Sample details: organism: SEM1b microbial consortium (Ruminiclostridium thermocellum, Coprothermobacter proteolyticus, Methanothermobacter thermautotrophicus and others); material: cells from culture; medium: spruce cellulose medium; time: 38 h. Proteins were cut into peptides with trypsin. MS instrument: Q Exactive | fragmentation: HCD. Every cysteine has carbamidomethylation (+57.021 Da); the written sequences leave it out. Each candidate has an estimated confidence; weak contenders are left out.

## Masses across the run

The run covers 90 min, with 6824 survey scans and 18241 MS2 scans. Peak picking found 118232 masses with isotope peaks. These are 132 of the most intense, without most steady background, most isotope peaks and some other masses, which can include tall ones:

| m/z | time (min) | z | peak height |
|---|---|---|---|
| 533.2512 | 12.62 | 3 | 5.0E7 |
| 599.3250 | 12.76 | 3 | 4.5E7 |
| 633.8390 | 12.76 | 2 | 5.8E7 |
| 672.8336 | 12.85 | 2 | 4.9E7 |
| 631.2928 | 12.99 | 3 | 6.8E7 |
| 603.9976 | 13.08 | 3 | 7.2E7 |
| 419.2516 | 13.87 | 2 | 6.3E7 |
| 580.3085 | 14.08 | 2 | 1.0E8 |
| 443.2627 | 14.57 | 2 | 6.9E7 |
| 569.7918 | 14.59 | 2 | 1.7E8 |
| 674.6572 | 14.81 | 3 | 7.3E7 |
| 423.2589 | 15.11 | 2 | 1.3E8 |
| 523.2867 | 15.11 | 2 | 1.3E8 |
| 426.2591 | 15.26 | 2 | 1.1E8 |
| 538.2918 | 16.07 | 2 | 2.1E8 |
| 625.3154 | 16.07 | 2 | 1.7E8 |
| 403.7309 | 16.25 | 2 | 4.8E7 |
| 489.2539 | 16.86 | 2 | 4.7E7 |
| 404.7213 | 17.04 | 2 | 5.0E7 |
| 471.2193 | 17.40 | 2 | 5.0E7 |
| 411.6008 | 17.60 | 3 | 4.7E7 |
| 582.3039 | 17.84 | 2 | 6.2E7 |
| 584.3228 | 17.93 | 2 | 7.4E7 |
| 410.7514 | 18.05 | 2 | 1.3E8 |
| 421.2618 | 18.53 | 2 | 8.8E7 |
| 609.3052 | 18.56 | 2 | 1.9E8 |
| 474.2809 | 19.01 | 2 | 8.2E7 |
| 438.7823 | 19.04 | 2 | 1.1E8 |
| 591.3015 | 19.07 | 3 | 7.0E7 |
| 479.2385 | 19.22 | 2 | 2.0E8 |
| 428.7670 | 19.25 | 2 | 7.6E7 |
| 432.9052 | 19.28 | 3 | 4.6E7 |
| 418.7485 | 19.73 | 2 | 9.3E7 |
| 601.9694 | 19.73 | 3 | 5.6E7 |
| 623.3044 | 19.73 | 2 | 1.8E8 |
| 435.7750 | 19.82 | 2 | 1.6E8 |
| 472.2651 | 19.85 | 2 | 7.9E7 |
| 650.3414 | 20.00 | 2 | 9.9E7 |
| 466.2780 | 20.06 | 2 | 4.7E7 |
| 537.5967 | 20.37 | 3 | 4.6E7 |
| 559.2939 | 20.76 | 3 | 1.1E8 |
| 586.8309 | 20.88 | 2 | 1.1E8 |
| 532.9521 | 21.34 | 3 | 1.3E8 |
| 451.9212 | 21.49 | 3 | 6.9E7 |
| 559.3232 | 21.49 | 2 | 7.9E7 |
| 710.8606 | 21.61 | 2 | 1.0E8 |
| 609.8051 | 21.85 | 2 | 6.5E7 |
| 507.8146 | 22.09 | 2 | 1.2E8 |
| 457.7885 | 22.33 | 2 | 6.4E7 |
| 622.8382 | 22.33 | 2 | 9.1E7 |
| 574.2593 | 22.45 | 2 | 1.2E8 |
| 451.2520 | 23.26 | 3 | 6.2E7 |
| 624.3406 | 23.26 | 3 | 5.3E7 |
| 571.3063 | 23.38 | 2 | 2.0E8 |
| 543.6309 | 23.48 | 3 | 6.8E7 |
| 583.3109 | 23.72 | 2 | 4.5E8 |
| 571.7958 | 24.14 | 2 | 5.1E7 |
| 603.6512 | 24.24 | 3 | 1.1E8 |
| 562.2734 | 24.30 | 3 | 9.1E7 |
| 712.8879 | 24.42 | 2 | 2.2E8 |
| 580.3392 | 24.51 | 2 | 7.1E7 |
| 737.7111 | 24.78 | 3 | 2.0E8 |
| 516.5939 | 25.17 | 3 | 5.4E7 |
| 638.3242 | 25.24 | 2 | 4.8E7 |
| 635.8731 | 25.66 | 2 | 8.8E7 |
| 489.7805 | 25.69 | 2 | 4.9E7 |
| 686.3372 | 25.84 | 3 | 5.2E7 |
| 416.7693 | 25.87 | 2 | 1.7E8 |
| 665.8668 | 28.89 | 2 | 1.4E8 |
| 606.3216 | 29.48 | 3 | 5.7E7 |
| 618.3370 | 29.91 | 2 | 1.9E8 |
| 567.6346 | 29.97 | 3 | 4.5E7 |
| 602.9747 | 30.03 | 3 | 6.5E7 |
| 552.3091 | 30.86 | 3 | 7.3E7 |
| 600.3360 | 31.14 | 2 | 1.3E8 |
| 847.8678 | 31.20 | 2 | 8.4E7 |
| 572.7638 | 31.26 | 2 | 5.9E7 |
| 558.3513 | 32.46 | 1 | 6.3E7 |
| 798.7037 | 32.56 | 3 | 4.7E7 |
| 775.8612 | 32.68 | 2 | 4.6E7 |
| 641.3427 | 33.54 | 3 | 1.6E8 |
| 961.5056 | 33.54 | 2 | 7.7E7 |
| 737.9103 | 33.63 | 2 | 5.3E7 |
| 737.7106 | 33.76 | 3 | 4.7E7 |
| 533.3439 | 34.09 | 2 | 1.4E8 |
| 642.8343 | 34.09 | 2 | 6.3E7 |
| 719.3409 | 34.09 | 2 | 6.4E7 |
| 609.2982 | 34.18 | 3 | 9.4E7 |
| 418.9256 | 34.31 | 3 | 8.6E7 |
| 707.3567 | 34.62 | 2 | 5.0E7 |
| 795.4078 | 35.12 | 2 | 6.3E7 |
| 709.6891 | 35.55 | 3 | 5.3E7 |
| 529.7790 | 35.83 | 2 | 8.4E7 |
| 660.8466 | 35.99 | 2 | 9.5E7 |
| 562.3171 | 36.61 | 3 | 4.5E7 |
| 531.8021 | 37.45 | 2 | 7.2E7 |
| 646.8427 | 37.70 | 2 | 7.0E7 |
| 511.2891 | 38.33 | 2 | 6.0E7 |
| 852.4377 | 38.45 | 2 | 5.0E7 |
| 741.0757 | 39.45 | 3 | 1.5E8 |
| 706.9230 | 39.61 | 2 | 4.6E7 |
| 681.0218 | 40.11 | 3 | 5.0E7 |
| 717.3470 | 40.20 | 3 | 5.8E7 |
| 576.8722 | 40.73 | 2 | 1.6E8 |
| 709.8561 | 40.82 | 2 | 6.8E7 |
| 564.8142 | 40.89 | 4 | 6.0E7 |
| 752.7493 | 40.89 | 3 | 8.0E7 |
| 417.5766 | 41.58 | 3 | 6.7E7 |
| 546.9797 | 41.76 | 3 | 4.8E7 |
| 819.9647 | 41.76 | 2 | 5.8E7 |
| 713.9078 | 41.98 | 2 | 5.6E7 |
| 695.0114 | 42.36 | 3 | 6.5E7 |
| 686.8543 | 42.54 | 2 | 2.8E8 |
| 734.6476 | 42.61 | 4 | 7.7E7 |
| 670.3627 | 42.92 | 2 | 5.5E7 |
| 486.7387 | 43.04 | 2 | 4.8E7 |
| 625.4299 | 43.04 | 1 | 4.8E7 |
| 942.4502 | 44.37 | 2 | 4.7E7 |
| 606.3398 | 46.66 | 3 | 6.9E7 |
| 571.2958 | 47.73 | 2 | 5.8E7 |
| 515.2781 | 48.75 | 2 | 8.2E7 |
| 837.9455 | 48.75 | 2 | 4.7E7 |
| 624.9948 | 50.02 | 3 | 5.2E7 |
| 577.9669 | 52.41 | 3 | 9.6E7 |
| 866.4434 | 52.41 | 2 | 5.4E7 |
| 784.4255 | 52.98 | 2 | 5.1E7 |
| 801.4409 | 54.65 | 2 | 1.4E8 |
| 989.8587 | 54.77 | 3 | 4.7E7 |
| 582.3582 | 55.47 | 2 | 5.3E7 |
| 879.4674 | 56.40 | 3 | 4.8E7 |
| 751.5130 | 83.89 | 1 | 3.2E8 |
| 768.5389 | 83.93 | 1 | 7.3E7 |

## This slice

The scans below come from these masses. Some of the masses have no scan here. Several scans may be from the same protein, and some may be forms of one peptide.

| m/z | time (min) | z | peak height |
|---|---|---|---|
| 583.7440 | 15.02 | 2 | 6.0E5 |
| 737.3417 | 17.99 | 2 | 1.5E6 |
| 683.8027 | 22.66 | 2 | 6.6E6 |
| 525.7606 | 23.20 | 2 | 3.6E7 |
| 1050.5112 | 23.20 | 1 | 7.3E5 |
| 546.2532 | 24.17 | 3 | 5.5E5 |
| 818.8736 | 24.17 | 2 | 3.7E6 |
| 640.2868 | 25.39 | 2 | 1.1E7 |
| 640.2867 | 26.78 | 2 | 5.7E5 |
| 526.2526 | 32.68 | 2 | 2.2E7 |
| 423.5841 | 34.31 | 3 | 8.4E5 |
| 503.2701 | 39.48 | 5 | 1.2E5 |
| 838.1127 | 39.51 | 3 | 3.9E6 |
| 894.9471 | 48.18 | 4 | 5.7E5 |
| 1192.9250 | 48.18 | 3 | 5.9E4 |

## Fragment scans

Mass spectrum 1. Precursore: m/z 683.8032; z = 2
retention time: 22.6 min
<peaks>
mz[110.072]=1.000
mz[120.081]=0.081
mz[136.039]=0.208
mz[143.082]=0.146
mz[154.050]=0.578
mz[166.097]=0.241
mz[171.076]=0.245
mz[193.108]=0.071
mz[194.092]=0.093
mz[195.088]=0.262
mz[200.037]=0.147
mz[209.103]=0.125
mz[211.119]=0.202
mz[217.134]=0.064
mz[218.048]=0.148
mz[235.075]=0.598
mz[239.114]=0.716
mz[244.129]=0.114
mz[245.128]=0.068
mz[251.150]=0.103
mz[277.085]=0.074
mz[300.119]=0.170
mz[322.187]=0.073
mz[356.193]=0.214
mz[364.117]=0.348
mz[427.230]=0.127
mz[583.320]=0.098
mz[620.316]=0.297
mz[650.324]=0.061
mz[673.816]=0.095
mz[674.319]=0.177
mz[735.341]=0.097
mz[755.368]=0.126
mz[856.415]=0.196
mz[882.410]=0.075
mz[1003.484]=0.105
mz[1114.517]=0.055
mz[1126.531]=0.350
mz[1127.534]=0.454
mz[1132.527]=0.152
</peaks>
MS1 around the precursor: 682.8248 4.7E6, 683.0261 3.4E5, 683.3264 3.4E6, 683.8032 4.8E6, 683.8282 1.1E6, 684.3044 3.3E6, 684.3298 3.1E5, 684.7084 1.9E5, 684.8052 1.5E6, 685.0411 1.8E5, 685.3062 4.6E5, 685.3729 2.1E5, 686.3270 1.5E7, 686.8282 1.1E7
Marked peaks:
  356.193 y(3) +HLS
  427.230 y(4) +A
  583.320 y(6) +GV
  755.368 y(8) +GD
  856.415 y(9) +T
  1003.484 y(10) +F
  1132.527 y(11) +E
  235.075 b(2) +SM[+15.9949]
  364.117 b(3) +E
  1114.517 y(11)-H2O
  171.076 b(2)-CH4SO
  300.119 b(3)-CH4SO
  322.187 int(AHL)
  110.072 immonium H
  120.081 immonium F
Top hit: SM[+15.9949]EFTGDGVAHLS
Match confidence: high

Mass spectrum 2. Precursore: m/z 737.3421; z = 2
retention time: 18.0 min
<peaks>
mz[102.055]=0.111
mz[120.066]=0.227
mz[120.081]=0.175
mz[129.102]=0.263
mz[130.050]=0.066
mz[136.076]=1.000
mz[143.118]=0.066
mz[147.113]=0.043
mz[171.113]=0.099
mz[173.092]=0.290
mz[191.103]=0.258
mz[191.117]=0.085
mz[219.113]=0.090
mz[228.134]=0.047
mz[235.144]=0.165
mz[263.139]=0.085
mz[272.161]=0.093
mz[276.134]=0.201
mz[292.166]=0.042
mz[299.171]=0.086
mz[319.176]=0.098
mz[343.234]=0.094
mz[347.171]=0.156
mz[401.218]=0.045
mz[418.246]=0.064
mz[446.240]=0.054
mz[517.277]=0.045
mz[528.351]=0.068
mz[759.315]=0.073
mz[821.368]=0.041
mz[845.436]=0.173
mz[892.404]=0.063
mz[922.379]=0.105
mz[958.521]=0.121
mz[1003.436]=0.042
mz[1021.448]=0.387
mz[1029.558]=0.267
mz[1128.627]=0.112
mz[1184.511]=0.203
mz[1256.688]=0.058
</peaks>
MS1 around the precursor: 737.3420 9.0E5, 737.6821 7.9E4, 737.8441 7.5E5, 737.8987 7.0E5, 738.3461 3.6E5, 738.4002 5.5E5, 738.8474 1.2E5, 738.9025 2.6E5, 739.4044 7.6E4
Marked peaks:
  120.066 y(1) +T
  191.103 y(2) +A
  263.139 b(2) +VY
  821.368 b(7)
  892.404 b(8) +A
  1021.448 b(9) +E
  1184.511 b(10) +Y
  102.055 y(1)-H2O
  173.092 y(2)-H2O
  272.161 y(3)-H2O
  1003.436 b(9)-H2O
  235.144 a(2)
  143.118 int(VA-CO)
  171.113 int(VA)
  292.166 int(YK)
  136.076 immonium Y
Top hit: VYKADEDAEYVAT
Match confidence: high

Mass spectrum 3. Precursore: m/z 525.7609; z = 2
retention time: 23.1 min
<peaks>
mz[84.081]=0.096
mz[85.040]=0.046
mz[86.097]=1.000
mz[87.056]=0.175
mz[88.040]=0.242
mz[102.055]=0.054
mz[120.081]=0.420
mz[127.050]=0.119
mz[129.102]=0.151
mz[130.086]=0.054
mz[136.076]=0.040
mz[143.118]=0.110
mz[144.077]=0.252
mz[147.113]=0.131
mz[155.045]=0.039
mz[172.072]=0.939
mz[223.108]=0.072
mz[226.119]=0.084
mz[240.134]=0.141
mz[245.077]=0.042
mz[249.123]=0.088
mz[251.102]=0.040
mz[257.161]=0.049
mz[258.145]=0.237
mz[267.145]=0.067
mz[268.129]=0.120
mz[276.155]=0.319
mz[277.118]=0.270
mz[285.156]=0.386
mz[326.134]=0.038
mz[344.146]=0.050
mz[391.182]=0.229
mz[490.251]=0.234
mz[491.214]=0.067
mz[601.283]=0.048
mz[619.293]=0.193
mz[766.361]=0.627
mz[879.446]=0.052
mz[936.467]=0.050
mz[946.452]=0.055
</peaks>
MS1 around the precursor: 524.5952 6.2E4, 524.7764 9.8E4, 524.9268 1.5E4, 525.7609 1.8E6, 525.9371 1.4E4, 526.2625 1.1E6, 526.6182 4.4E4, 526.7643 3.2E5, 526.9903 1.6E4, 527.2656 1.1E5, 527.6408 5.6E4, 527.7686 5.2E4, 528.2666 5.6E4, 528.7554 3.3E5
Marked peaks:
  147.113 y(1) +K
  276.155 y(2) +E
  391.182 y(3) +D
  490.251 y(4) +V
  619.293 y(5) +E
  766.361 y(6) +F
  879.446 y(7) +I
  936.467 y(8) +G
  172.072 b(2) +NG
  285.156 b(3) +I
  129.102 y(1)-H2O
  130.086 y(1)-NH3
  258.145 y(2)-H2O
  601.283 y(5)-H2O
  155.045 b(2)-NH3
  267.145 b(3)-H2O
  268.129 b(3)-NH3
  87.056 a(1)
  144.077 a(2)
  257.161 a(3)
  245.077 int(DE)
  249.123 int(FE-CO)
  277.118 int(FE)
  326.134 int(EVD-H2O)
  344.146 int(EVD)
  491.214 int(FEVD)
  84.081 immonium K-NH3
  86.097 immonium L/I
  88.040 immonium D
  102.055 immonium E
  120.081 immonium F
Top hit: NGIFEVDEK
Match confidence: high

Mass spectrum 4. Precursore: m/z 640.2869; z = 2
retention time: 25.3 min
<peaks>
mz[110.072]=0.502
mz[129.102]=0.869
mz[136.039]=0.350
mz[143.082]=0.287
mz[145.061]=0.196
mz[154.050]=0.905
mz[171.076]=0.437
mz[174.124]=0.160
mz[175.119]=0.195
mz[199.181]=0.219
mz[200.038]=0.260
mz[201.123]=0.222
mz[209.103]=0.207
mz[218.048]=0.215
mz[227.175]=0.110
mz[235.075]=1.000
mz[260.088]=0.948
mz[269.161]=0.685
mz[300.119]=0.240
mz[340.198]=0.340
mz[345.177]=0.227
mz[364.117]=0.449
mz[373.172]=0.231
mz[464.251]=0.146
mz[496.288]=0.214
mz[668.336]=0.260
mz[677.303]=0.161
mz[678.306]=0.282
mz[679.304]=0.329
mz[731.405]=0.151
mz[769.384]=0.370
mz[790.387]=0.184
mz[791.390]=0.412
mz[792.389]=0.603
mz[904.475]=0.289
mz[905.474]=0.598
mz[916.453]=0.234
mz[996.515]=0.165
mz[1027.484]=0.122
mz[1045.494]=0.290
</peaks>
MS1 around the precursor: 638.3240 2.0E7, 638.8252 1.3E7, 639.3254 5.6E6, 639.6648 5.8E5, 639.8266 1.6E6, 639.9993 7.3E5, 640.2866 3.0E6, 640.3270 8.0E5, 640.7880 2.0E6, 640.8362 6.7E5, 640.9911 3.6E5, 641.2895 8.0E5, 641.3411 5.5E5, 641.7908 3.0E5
Against scan 1, this peptide measures about 87.03 Da lighter. The peaks in common include that scan's b(2) and b(3). Shifted by that mass: that scan's y(3) to 269.161 (y(2) here), y(4) to 340.198 (y(3) here), y(6) to 496.288 (y(5) here), y(8) to 668.336 (y(7) here), y(9) to 769.384 (y(8) here).
Marked peaks:
  269.161 y(2) +HL
  340.198 y(3) +A
  496.288 y(5) +GV
  668.336 y(7) +GD
  769.384 y(8) +T
  916.453 y(9) +F
  1045.494 y(10) +E
  235.075 b(2) +SM[+15.9949]
  364.117 b(3) +E
  1027.484 y(10)-H2O
  171.076 b(2)-CH4SO
  300.119 b(3)-CH4SO
  110.072 immonium H
Top hit: SM[+15.9949]EFTGDGVAHL
Match confidence: high

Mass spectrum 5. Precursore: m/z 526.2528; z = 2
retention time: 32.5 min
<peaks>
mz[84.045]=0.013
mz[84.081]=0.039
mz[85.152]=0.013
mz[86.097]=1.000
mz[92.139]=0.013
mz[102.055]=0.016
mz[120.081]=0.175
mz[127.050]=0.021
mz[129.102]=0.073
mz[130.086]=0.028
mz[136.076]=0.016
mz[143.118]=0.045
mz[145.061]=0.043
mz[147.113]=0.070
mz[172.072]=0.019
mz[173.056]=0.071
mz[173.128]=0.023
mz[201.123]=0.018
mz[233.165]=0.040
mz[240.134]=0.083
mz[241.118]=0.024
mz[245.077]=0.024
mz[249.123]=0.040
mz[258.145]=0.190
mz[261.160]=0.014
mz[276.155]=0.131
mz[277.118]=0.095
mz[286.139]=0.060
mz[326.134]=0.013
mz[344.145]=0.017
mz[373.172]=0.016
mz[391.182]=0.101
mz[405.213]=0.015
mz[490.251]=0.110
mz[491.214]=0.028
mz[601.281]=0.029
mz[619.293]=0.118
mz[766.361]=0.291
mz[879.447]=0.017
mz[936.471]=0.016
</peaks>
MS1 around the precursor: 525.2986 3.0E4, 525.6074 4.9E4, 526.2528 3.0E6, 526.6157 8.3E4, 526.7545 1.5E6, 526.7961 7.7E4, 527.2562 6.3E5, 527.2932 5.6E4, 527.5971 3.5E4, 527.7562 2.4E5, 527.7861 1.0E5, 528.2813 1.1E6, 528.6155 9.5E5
Against scan 3, the neutral mass is about 0.98 Da heavier. Recurring here: that scan's y(1), y(2), y(3), y(4), y(5), y(6), y(7) and y(8). Moved by the same mass: that scan's b(2) to 173.056, b(3) to 286.139.
Marked peaks:
  147.113 y(1) +K
  276.155 y(2) +E
  391.182 y(3) +D
  490.251 y(4) +V
  619.293 y(5) +E
  766.361 y(6) +F
  879.447 y(7) +I
  936.471 y(8) +G
  173.056 b(2) +N[+0.9840]G
  286.139 b(3) +I
  129.102 y(1)-H2O
  130.086 y(1)-NH3
  373.172 y(3)-H2O
  601.281 y(5)-H2O
  145.061 a(2)
  258.145 a(3)
  233.165 int(IF-CO)
  245.077 int(DE)
  249.123 int(FE-CO)
  261.160 int(IF)
  277.118 int(FE)
  326.134 int(EVD-H2O)
  344.145 int(EVD)
  491.214 int(FEVD)
  84.045 immonium E-H2O
  84.081 immonium K-NH3
  86.097 immonium L/I
  102.055 immonium E
  120.081 immonium F
Top hit: N[+0.9840]GIFEVDEK
Match confidence: high

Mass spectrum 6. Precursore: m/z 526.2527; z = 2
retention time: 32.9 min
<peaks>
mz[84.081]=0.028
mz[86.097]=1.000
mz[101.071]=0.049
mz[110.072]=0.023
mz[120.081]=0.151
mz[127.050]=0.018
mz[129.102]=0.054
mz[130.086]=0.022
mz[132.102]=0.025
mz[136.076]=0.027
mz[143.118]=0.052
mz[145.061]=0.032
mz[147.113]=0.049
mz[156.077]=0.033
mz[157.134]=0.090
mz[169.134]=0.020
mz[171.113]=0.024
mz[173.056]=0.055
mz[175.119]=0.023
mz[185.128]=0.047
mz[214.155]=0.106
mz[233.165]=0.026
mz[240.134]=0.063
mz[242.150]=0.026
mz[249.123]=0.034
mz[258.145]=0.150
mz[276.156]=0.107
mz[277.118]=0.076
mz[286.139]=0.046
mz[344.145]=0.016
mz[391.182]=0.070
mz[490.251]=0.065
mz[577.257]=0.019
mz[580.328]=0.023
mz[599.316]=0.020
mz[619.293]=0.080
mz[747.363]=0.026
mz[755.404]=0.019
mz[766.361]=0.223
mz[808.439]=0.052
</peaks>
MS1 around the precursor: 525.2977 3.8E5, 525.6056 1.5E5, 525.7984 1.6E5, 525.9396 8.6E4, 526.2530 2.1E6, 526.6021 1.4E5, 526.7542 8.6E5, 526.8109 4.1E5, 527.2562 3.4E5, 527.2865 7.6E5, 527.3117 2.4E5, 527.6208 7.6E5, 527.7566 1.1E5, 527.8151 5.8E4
The same precursor as scan 5 and at about the same time. Shared peaks include scan 5's b(2), b(3), y(1), y(2), y(3), y(4), y(5) and y(6).
Marked peaks:
  147.113 y(1) +K
  276.156 y(2) +E
  391.182 y(3) +D
  490.251 y(4) +V
  619.293 y(5) +E
  766.361 y(6) +F
  173.056 b(2) +N[+0.9840]G
  286.139 b(3) +I
  129.102 y(1)-H2O
  130.086 y(1)-NH3
  145.061 a(2)
  258.145 a(3)
  143.118 int(GI-CO)
  171.113 int(GI)
  249.123 int(FE-CO)
  277.118 int(FE)
  344.145 int(EVD)
  84.081 immonium K-NH3
  86.097 immonium L/I
  120.081 immonium F
Top hit: N[+0.9840]GIFEVDEK
Match confidence: high

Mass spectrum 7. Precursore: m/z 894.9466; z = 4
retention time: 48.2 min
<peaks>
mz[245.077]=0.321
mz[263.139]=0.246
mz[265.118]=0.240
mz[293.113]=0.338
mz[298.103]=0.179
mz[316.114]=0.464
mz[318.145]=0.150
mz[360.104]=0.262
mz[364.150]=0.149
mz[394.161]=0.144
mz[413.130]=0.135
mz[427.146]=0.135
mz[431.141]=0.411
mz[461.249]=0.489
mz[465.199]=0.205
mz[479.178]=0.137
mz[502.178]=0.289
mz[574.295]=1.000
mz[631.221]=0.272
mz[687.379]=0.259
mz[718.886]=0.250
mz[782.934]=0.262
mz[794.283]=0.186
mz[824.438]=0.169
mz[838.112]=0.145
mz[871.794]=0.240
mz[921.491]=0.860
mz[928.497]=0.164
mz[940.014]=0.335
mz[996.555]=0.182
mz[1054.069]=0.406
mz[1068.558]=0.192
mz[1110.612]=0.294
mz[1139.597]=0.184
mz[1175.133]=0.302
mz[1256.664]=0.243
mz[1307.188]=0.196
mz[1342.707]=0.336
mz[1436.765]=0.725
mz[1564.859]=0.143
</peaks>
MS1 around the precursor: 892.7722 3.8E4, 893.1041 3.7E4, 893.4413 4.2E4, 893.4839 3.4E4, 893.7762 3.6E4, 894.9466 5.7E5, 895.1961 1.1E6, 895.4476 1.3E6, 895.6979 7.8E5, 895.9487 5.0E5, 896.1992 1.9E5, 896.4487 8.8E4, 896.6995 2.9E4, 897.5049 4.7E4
Marked peaks:
  574.295 y(5)
  687.379 y(6) +L
  824.438 y(7) +H
  921.491 y(8) +P
  461.249 y(8)^2
  1068.558 y(9) +F
  1139.597 y(10) +A
  1436.765 y(13) +PTV
  718.886 y(13)^2
  1564.859 y(14) +K
  782.934 y(14)^2
  940.014 y(17)^2 +SQV
  996.555 y(18)^2 +L
  1054.069 y(19)^2 +D
  1110.612 y(20)^2 +I
  1175.133 y(21)^2 +E
  1256.664 y(22)^2 +Y
  838.112 y(22)^3
  1307.188 y(23)^2 +T
  871.794 y(23)^3
  1342.707 y(24)^2 +A
  928.497 y(25)^3 +V
  316.114 b(3) +ADE
  431.141 b(4) +D
  502.178 b(5) +A
  631.221 b(6) +E
  794.283 b(7) +Y
  298.103 b(3)-H2O
  413.130 b(4)-H2O
  245.077 int(DE)
  263.139 int(YV)
  265.118 int(TY)
  293.113 int(EY)
  360.104 int(DED)
  364.150 int(AEY)
  394.161 int(TYE)
  465.199 int(ATYE)
  479.178 int(DAEY)
Top hit: ADEDAEYVATYEIDLSQVKPTVAFPHLPSNTR
Match confidence: high

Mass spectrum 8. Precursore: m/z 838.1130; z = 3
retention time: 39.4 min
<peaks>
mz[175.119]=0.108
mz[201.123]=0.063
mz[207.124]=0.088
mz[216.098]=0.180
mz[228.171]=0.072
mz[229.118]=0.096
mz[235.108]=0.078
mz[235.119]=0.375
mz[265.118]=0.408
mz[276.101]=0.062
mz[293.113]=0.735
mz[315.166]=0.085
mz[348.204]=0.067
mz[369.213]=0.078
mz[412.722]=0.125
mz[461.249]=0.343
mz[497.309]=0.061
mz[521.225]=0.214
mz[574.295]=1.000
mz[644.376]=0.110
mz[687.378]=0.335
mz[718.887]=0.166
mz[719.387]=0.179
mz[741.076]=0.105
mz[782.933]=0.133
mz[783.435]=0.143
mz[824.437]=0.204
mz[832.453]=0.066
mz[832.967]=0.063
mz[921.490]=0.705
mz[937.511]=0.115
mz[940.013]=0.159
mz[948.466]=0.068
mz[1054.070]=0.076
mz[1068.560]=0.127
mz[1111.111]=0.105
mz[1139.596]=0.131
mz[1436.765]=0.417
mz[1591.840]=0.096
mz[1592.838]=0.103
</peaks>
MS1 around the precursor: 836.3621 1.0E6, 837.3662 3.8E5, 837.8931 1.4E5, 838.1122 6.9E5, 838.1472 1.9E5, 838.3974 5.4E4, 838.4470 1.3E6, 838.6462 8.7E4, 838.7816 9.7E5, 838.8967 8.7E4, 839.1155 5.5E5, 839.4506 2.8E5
Against scan 7, this peptide measures about 1064.44 Da lighter. Recurring here: that scan's y(8)^2, y(9), y(10), y(13), y(13)^2, y(14)^2, y(17)^2 and y(19)^2.
Marked peaks:
  175.119 y(1) +R
  574.295 y(5)
  687.378 y(6) +L
  824.437 y(7) +H
  412.722 y(7)^2
  921.490 y(8) +P
  461.249 y(8)^2
  1068.560 y(9) +F
  1139.596 y(10) +A
  1436.765 y(13) +PTV
  718.887 y(13)^2
  782.933 y(14)^2 +K
  940.013 y(17)^2 +SQV
  1054.070 y(19)^2 +DL
  293.113 b(2) +YE
  521.225 b(4) +ID
  948.466 b(8)
  1591.840 b(14)
  265.118 a(2)
  201.123 int(LS)
  207.124 int(PH-CO)
  216.098 int(SQ)
  228.171 int(VK)
  229.118 int(ID)
  235.119 int(PH)
  315.166 int(SQV)
  348.204 int(PHL)
  369.213 int(PTVA)
  719.387 y(13)^2 iso1
  783.435 y(14)^2 iso1
  1592.838 b(14) iso1
Top hit: YEIDLSQVKPTVAFPHLPSNTR
Match confidence: high

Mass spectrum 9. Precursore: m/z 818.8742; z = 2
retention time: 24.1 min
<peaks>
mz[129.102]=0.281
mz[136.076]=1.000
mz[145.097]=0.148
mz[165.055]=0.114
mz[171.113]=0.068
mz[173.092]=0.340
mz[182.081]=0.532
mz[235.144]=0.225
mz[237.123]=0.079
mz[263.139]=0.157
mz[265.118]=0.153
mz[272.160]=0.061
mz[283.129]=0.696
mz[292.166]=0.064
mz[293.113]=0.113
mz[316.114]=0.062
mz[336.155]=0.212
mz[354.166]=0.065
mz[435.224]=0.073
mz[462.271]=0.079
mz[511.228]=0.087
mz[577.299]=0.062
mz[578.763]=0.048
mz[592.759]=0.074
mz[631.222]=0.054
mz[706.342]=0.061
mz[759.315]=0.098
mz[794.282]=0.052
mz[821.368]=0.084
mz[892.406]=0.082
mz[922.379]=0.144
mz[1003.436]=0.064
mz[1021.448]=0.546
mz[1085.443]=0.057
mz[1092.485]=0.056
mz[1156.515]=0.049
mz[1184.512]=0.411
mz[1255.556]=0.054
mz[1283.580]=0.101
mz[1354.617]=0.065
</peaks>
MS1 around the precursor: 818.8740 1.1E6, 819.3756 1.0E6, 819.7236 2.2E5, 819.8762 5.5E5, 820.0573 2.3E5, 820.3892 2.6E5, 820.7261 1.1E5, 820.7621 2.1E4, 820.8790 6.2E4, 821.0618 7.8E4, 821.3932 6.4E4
Compared with scan 2, the neutral mass is about 163.06 Da heavier. Shared peaks include that scan's b(2), b(7), b(8), b(9) and b(10). Shifted by that mass: that scan's y(1) to 283.129 (y(2) here), y(2) to 354.166 (y(3) here).
Marked peaks:
  182.081 y(1) +Y
  283.129 y(2) +T
  354.166 y(3) +A
  263.139 b(2) +VY
  462.271 b(4) +KA
  577.299 b(5) +D
  706.342 b(6) +E
  821.368 b(7) +D
  892.406 b(8) +A
  1021.448 b(9) +E
  511.228 b(9)^2
  1184.512 b(10) +Y
  592.759 b(10)^2
  1283.580 b(11) +V
  1354.617 b(12) +A
  265.118 y(2)-H2O
  336.155 y(3)-H2O
  435.224 y(4)-H2O
  1003.436 b(9)-H2O
  235.144 a(2)
  1156.515 a(10)
  145.097 int(AT-CO)
  171.113 int(VA)
  173.092 int(AT)
  272.160 int(VAT)
  292.166 int(YK)
  293.113 int(EY)
  316.114 int(ADE)
  136.076 immonium Y
Top hit: VYKADEDAEYVATY
Match confidence: high

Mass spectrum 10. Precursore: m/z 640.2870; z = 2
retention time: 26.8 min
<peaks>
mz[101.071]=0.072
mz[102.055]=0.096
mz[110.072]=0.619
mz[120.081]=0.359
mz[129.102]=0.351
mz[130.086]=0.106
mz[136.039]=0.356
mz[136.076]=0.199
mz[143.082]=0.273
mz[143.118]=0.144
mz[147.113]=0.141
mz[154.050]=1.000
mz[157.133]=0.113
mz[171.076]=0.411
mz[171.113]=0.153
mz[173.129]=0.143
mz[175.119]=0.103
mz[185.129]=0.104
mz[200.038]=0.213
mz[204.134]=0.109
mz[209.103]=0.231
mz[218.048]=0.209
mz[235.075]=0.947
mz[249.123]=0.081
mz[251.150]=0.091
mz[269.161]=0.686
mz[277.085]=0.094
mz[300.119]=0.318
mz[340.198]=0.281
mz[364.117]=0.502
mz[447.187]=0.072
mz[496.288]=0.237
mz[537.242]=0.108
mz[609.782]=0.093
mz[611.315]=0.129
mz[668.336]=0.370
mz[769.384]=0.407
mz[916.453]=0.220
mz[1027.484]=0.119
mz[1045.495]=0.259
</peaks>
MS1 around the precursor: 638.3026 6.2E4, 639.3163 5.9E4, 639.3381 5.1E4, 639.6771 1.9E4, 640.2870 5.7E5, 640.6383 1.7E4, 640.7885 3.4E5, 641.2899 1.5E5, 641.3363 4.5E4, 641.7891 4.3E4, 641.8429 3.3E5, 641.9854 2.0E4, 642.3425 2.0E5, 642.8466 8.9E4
Same precursor as scan 4, but 2 min later. Shared peaks include that scan's b(3), y(2), y(3), y(5), y(7), y(8), y(9) and y(10).
Marked peaks:
  269.161 y(2) +HL
  340.198 y(3) +A
  496.288 y(5) +GV
  611.315 y(6) +D
  668.336 y(7) +G
  769.384 y(8) +T
  916.453 y(9) +F
  1045.495 y(10) +E
  235.075 b(2) +SM[+15.9949]
  364.117 b(3) +E
  251.150 y(2)-H2O
  1027.484 y(10)-H2O
  171.076 b(2)-CH4SO
  300.119 b(3)-CH4SO
  447.187 b(4)-CH4SO
  143.118 int(VA-CO)
  171.113 int(VA)
  209.103 int(AH)
  249.123 int(FT)
  277.085 int(M[+15.9949]E)
  102.055 immonium E
  110.072 immonium H
  120.081 immonium F
Top hit: SM[+15.9949]EFTGDGVAHL
Match confidence: high

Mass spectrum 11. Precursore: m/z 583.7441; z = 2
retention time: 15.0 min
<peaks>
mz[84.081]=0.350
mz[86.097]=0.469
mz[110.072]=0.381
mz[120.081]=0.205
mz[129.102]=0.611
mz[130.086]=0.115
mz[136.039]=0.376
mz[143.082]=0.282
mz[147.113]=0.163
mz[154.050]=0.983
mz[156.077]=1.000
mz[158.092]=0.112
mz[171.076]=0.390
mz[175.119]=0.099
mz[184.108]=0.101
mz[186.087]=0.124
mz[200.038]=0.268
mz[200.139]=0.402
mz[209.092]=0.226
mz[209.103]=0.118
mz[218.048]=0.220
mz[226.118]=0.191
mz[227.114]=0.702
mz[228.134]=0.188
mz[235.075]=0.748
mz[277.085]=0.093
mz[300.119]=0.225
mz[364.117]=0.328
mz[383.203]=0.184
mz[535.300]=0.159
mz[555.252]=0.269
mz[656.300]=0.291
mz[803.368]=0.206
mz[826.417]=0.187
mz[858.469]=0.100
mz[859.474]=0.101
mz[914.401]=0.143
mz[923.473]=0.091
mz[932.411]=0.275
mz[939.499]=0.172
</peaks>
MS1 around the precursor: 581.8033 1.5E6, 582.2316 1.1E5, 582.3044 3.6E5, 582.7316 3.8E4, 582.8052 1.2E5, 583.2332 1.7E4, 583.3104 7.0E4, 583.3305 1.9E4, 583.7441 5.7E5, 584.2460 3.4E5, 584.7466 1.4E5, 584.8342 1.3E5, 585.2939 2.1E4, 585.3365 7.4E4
Relative to scan 4, the neutral mass is about 113.09 Da lighter. Shared peaks include that scan's b(2) and b(3). Shifted by that mass: that scan's y(2) to 156.077 (y(1) here), y(3) to 227.114 (y(2) here), y(5) to 383.203 (y(4) here), y(7) to 555.252 (y(6) here), y(8) to 656.300 (y(7) here).
Marked peaks:
  156.077 y(1) +H
  227.114 y(2) +A
  383.203 y(4) +GV
  555.252 y(6) +GD
  656.300 y(7) +T
  803.368 y(8) +F
  932.411 y(9) +E
  235.075 b(2) +SM[+15.9949]
  364.117 b(3) +E
  209.103 y(2)-H2O
  914.401 y(9)-H2O
  171.076 b(2)-CH4SO
  300.119 b(3)-CH4SO
  228.134 int(GVA)
  277.085 int(M[+15.9949]E)
  110.072 immonium H
  120.081 immonium F
Top hit: SM[+15.9949]EFTGDGVAH
Match confidence: high

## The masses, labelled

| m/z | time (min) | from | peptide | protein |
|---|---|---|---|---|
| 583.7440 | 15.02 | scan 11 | SM[+15.9949]EFTGDGVAH | leuC |
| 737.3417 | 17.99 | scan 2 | VYKADEDAEYVAT | leuC |
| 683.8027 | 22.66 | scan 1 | SM[+15.9949]EFTGDGVAHLS | leuC |
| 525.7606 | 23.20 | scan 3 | NGIFEVDEK | leuC |
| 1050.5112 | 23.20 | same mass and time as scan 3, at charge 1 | NGIFEVDEK | leuC |
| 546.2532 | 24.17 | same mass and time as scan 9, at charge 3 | VYKADEDAEYVATY | leuC |
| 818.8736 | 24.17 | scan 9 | VYKADEDAEYVATY | leuC |
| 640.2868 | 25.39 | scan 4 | SM[+15.9949]EFTGDGVAHL | leuC |
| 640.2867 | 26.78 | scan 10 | SM[+15.9949]EFTGDGVAHL | leuC |
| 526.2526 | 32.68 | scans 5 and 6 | N[+0.9840]GIFEVDEK | leuC |
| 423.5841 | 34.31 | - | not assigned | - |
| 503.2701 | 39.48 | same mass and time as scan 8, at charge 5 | YEIDLSQVKPTVAFPHLPSNTR | leuC |
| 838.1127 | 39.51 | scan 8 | YEIDLSQVKPTVAFPHLPSNTR | leuC |
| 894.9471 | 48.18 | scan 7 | ADEDAEYVATYEIDLSQVKPTVAFPHLPSNTR | leuC |
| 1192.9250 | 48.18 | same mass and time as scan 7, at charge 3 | ADEDAEYVATYEIDLSQVKPTVAFPHLPSNTR | leuC |

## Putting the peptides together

- Scans 1, 2, 3, 4, 5, 6, 7, 8, 9, 10 and 11: 8 peptides of 3-isopropylmalate dehydratase large subunit (leuC, A3DHI4, Acetivibrio thermocellus). These scans cover residues 195-207, 225-233 and 248-282 of its 419 residues.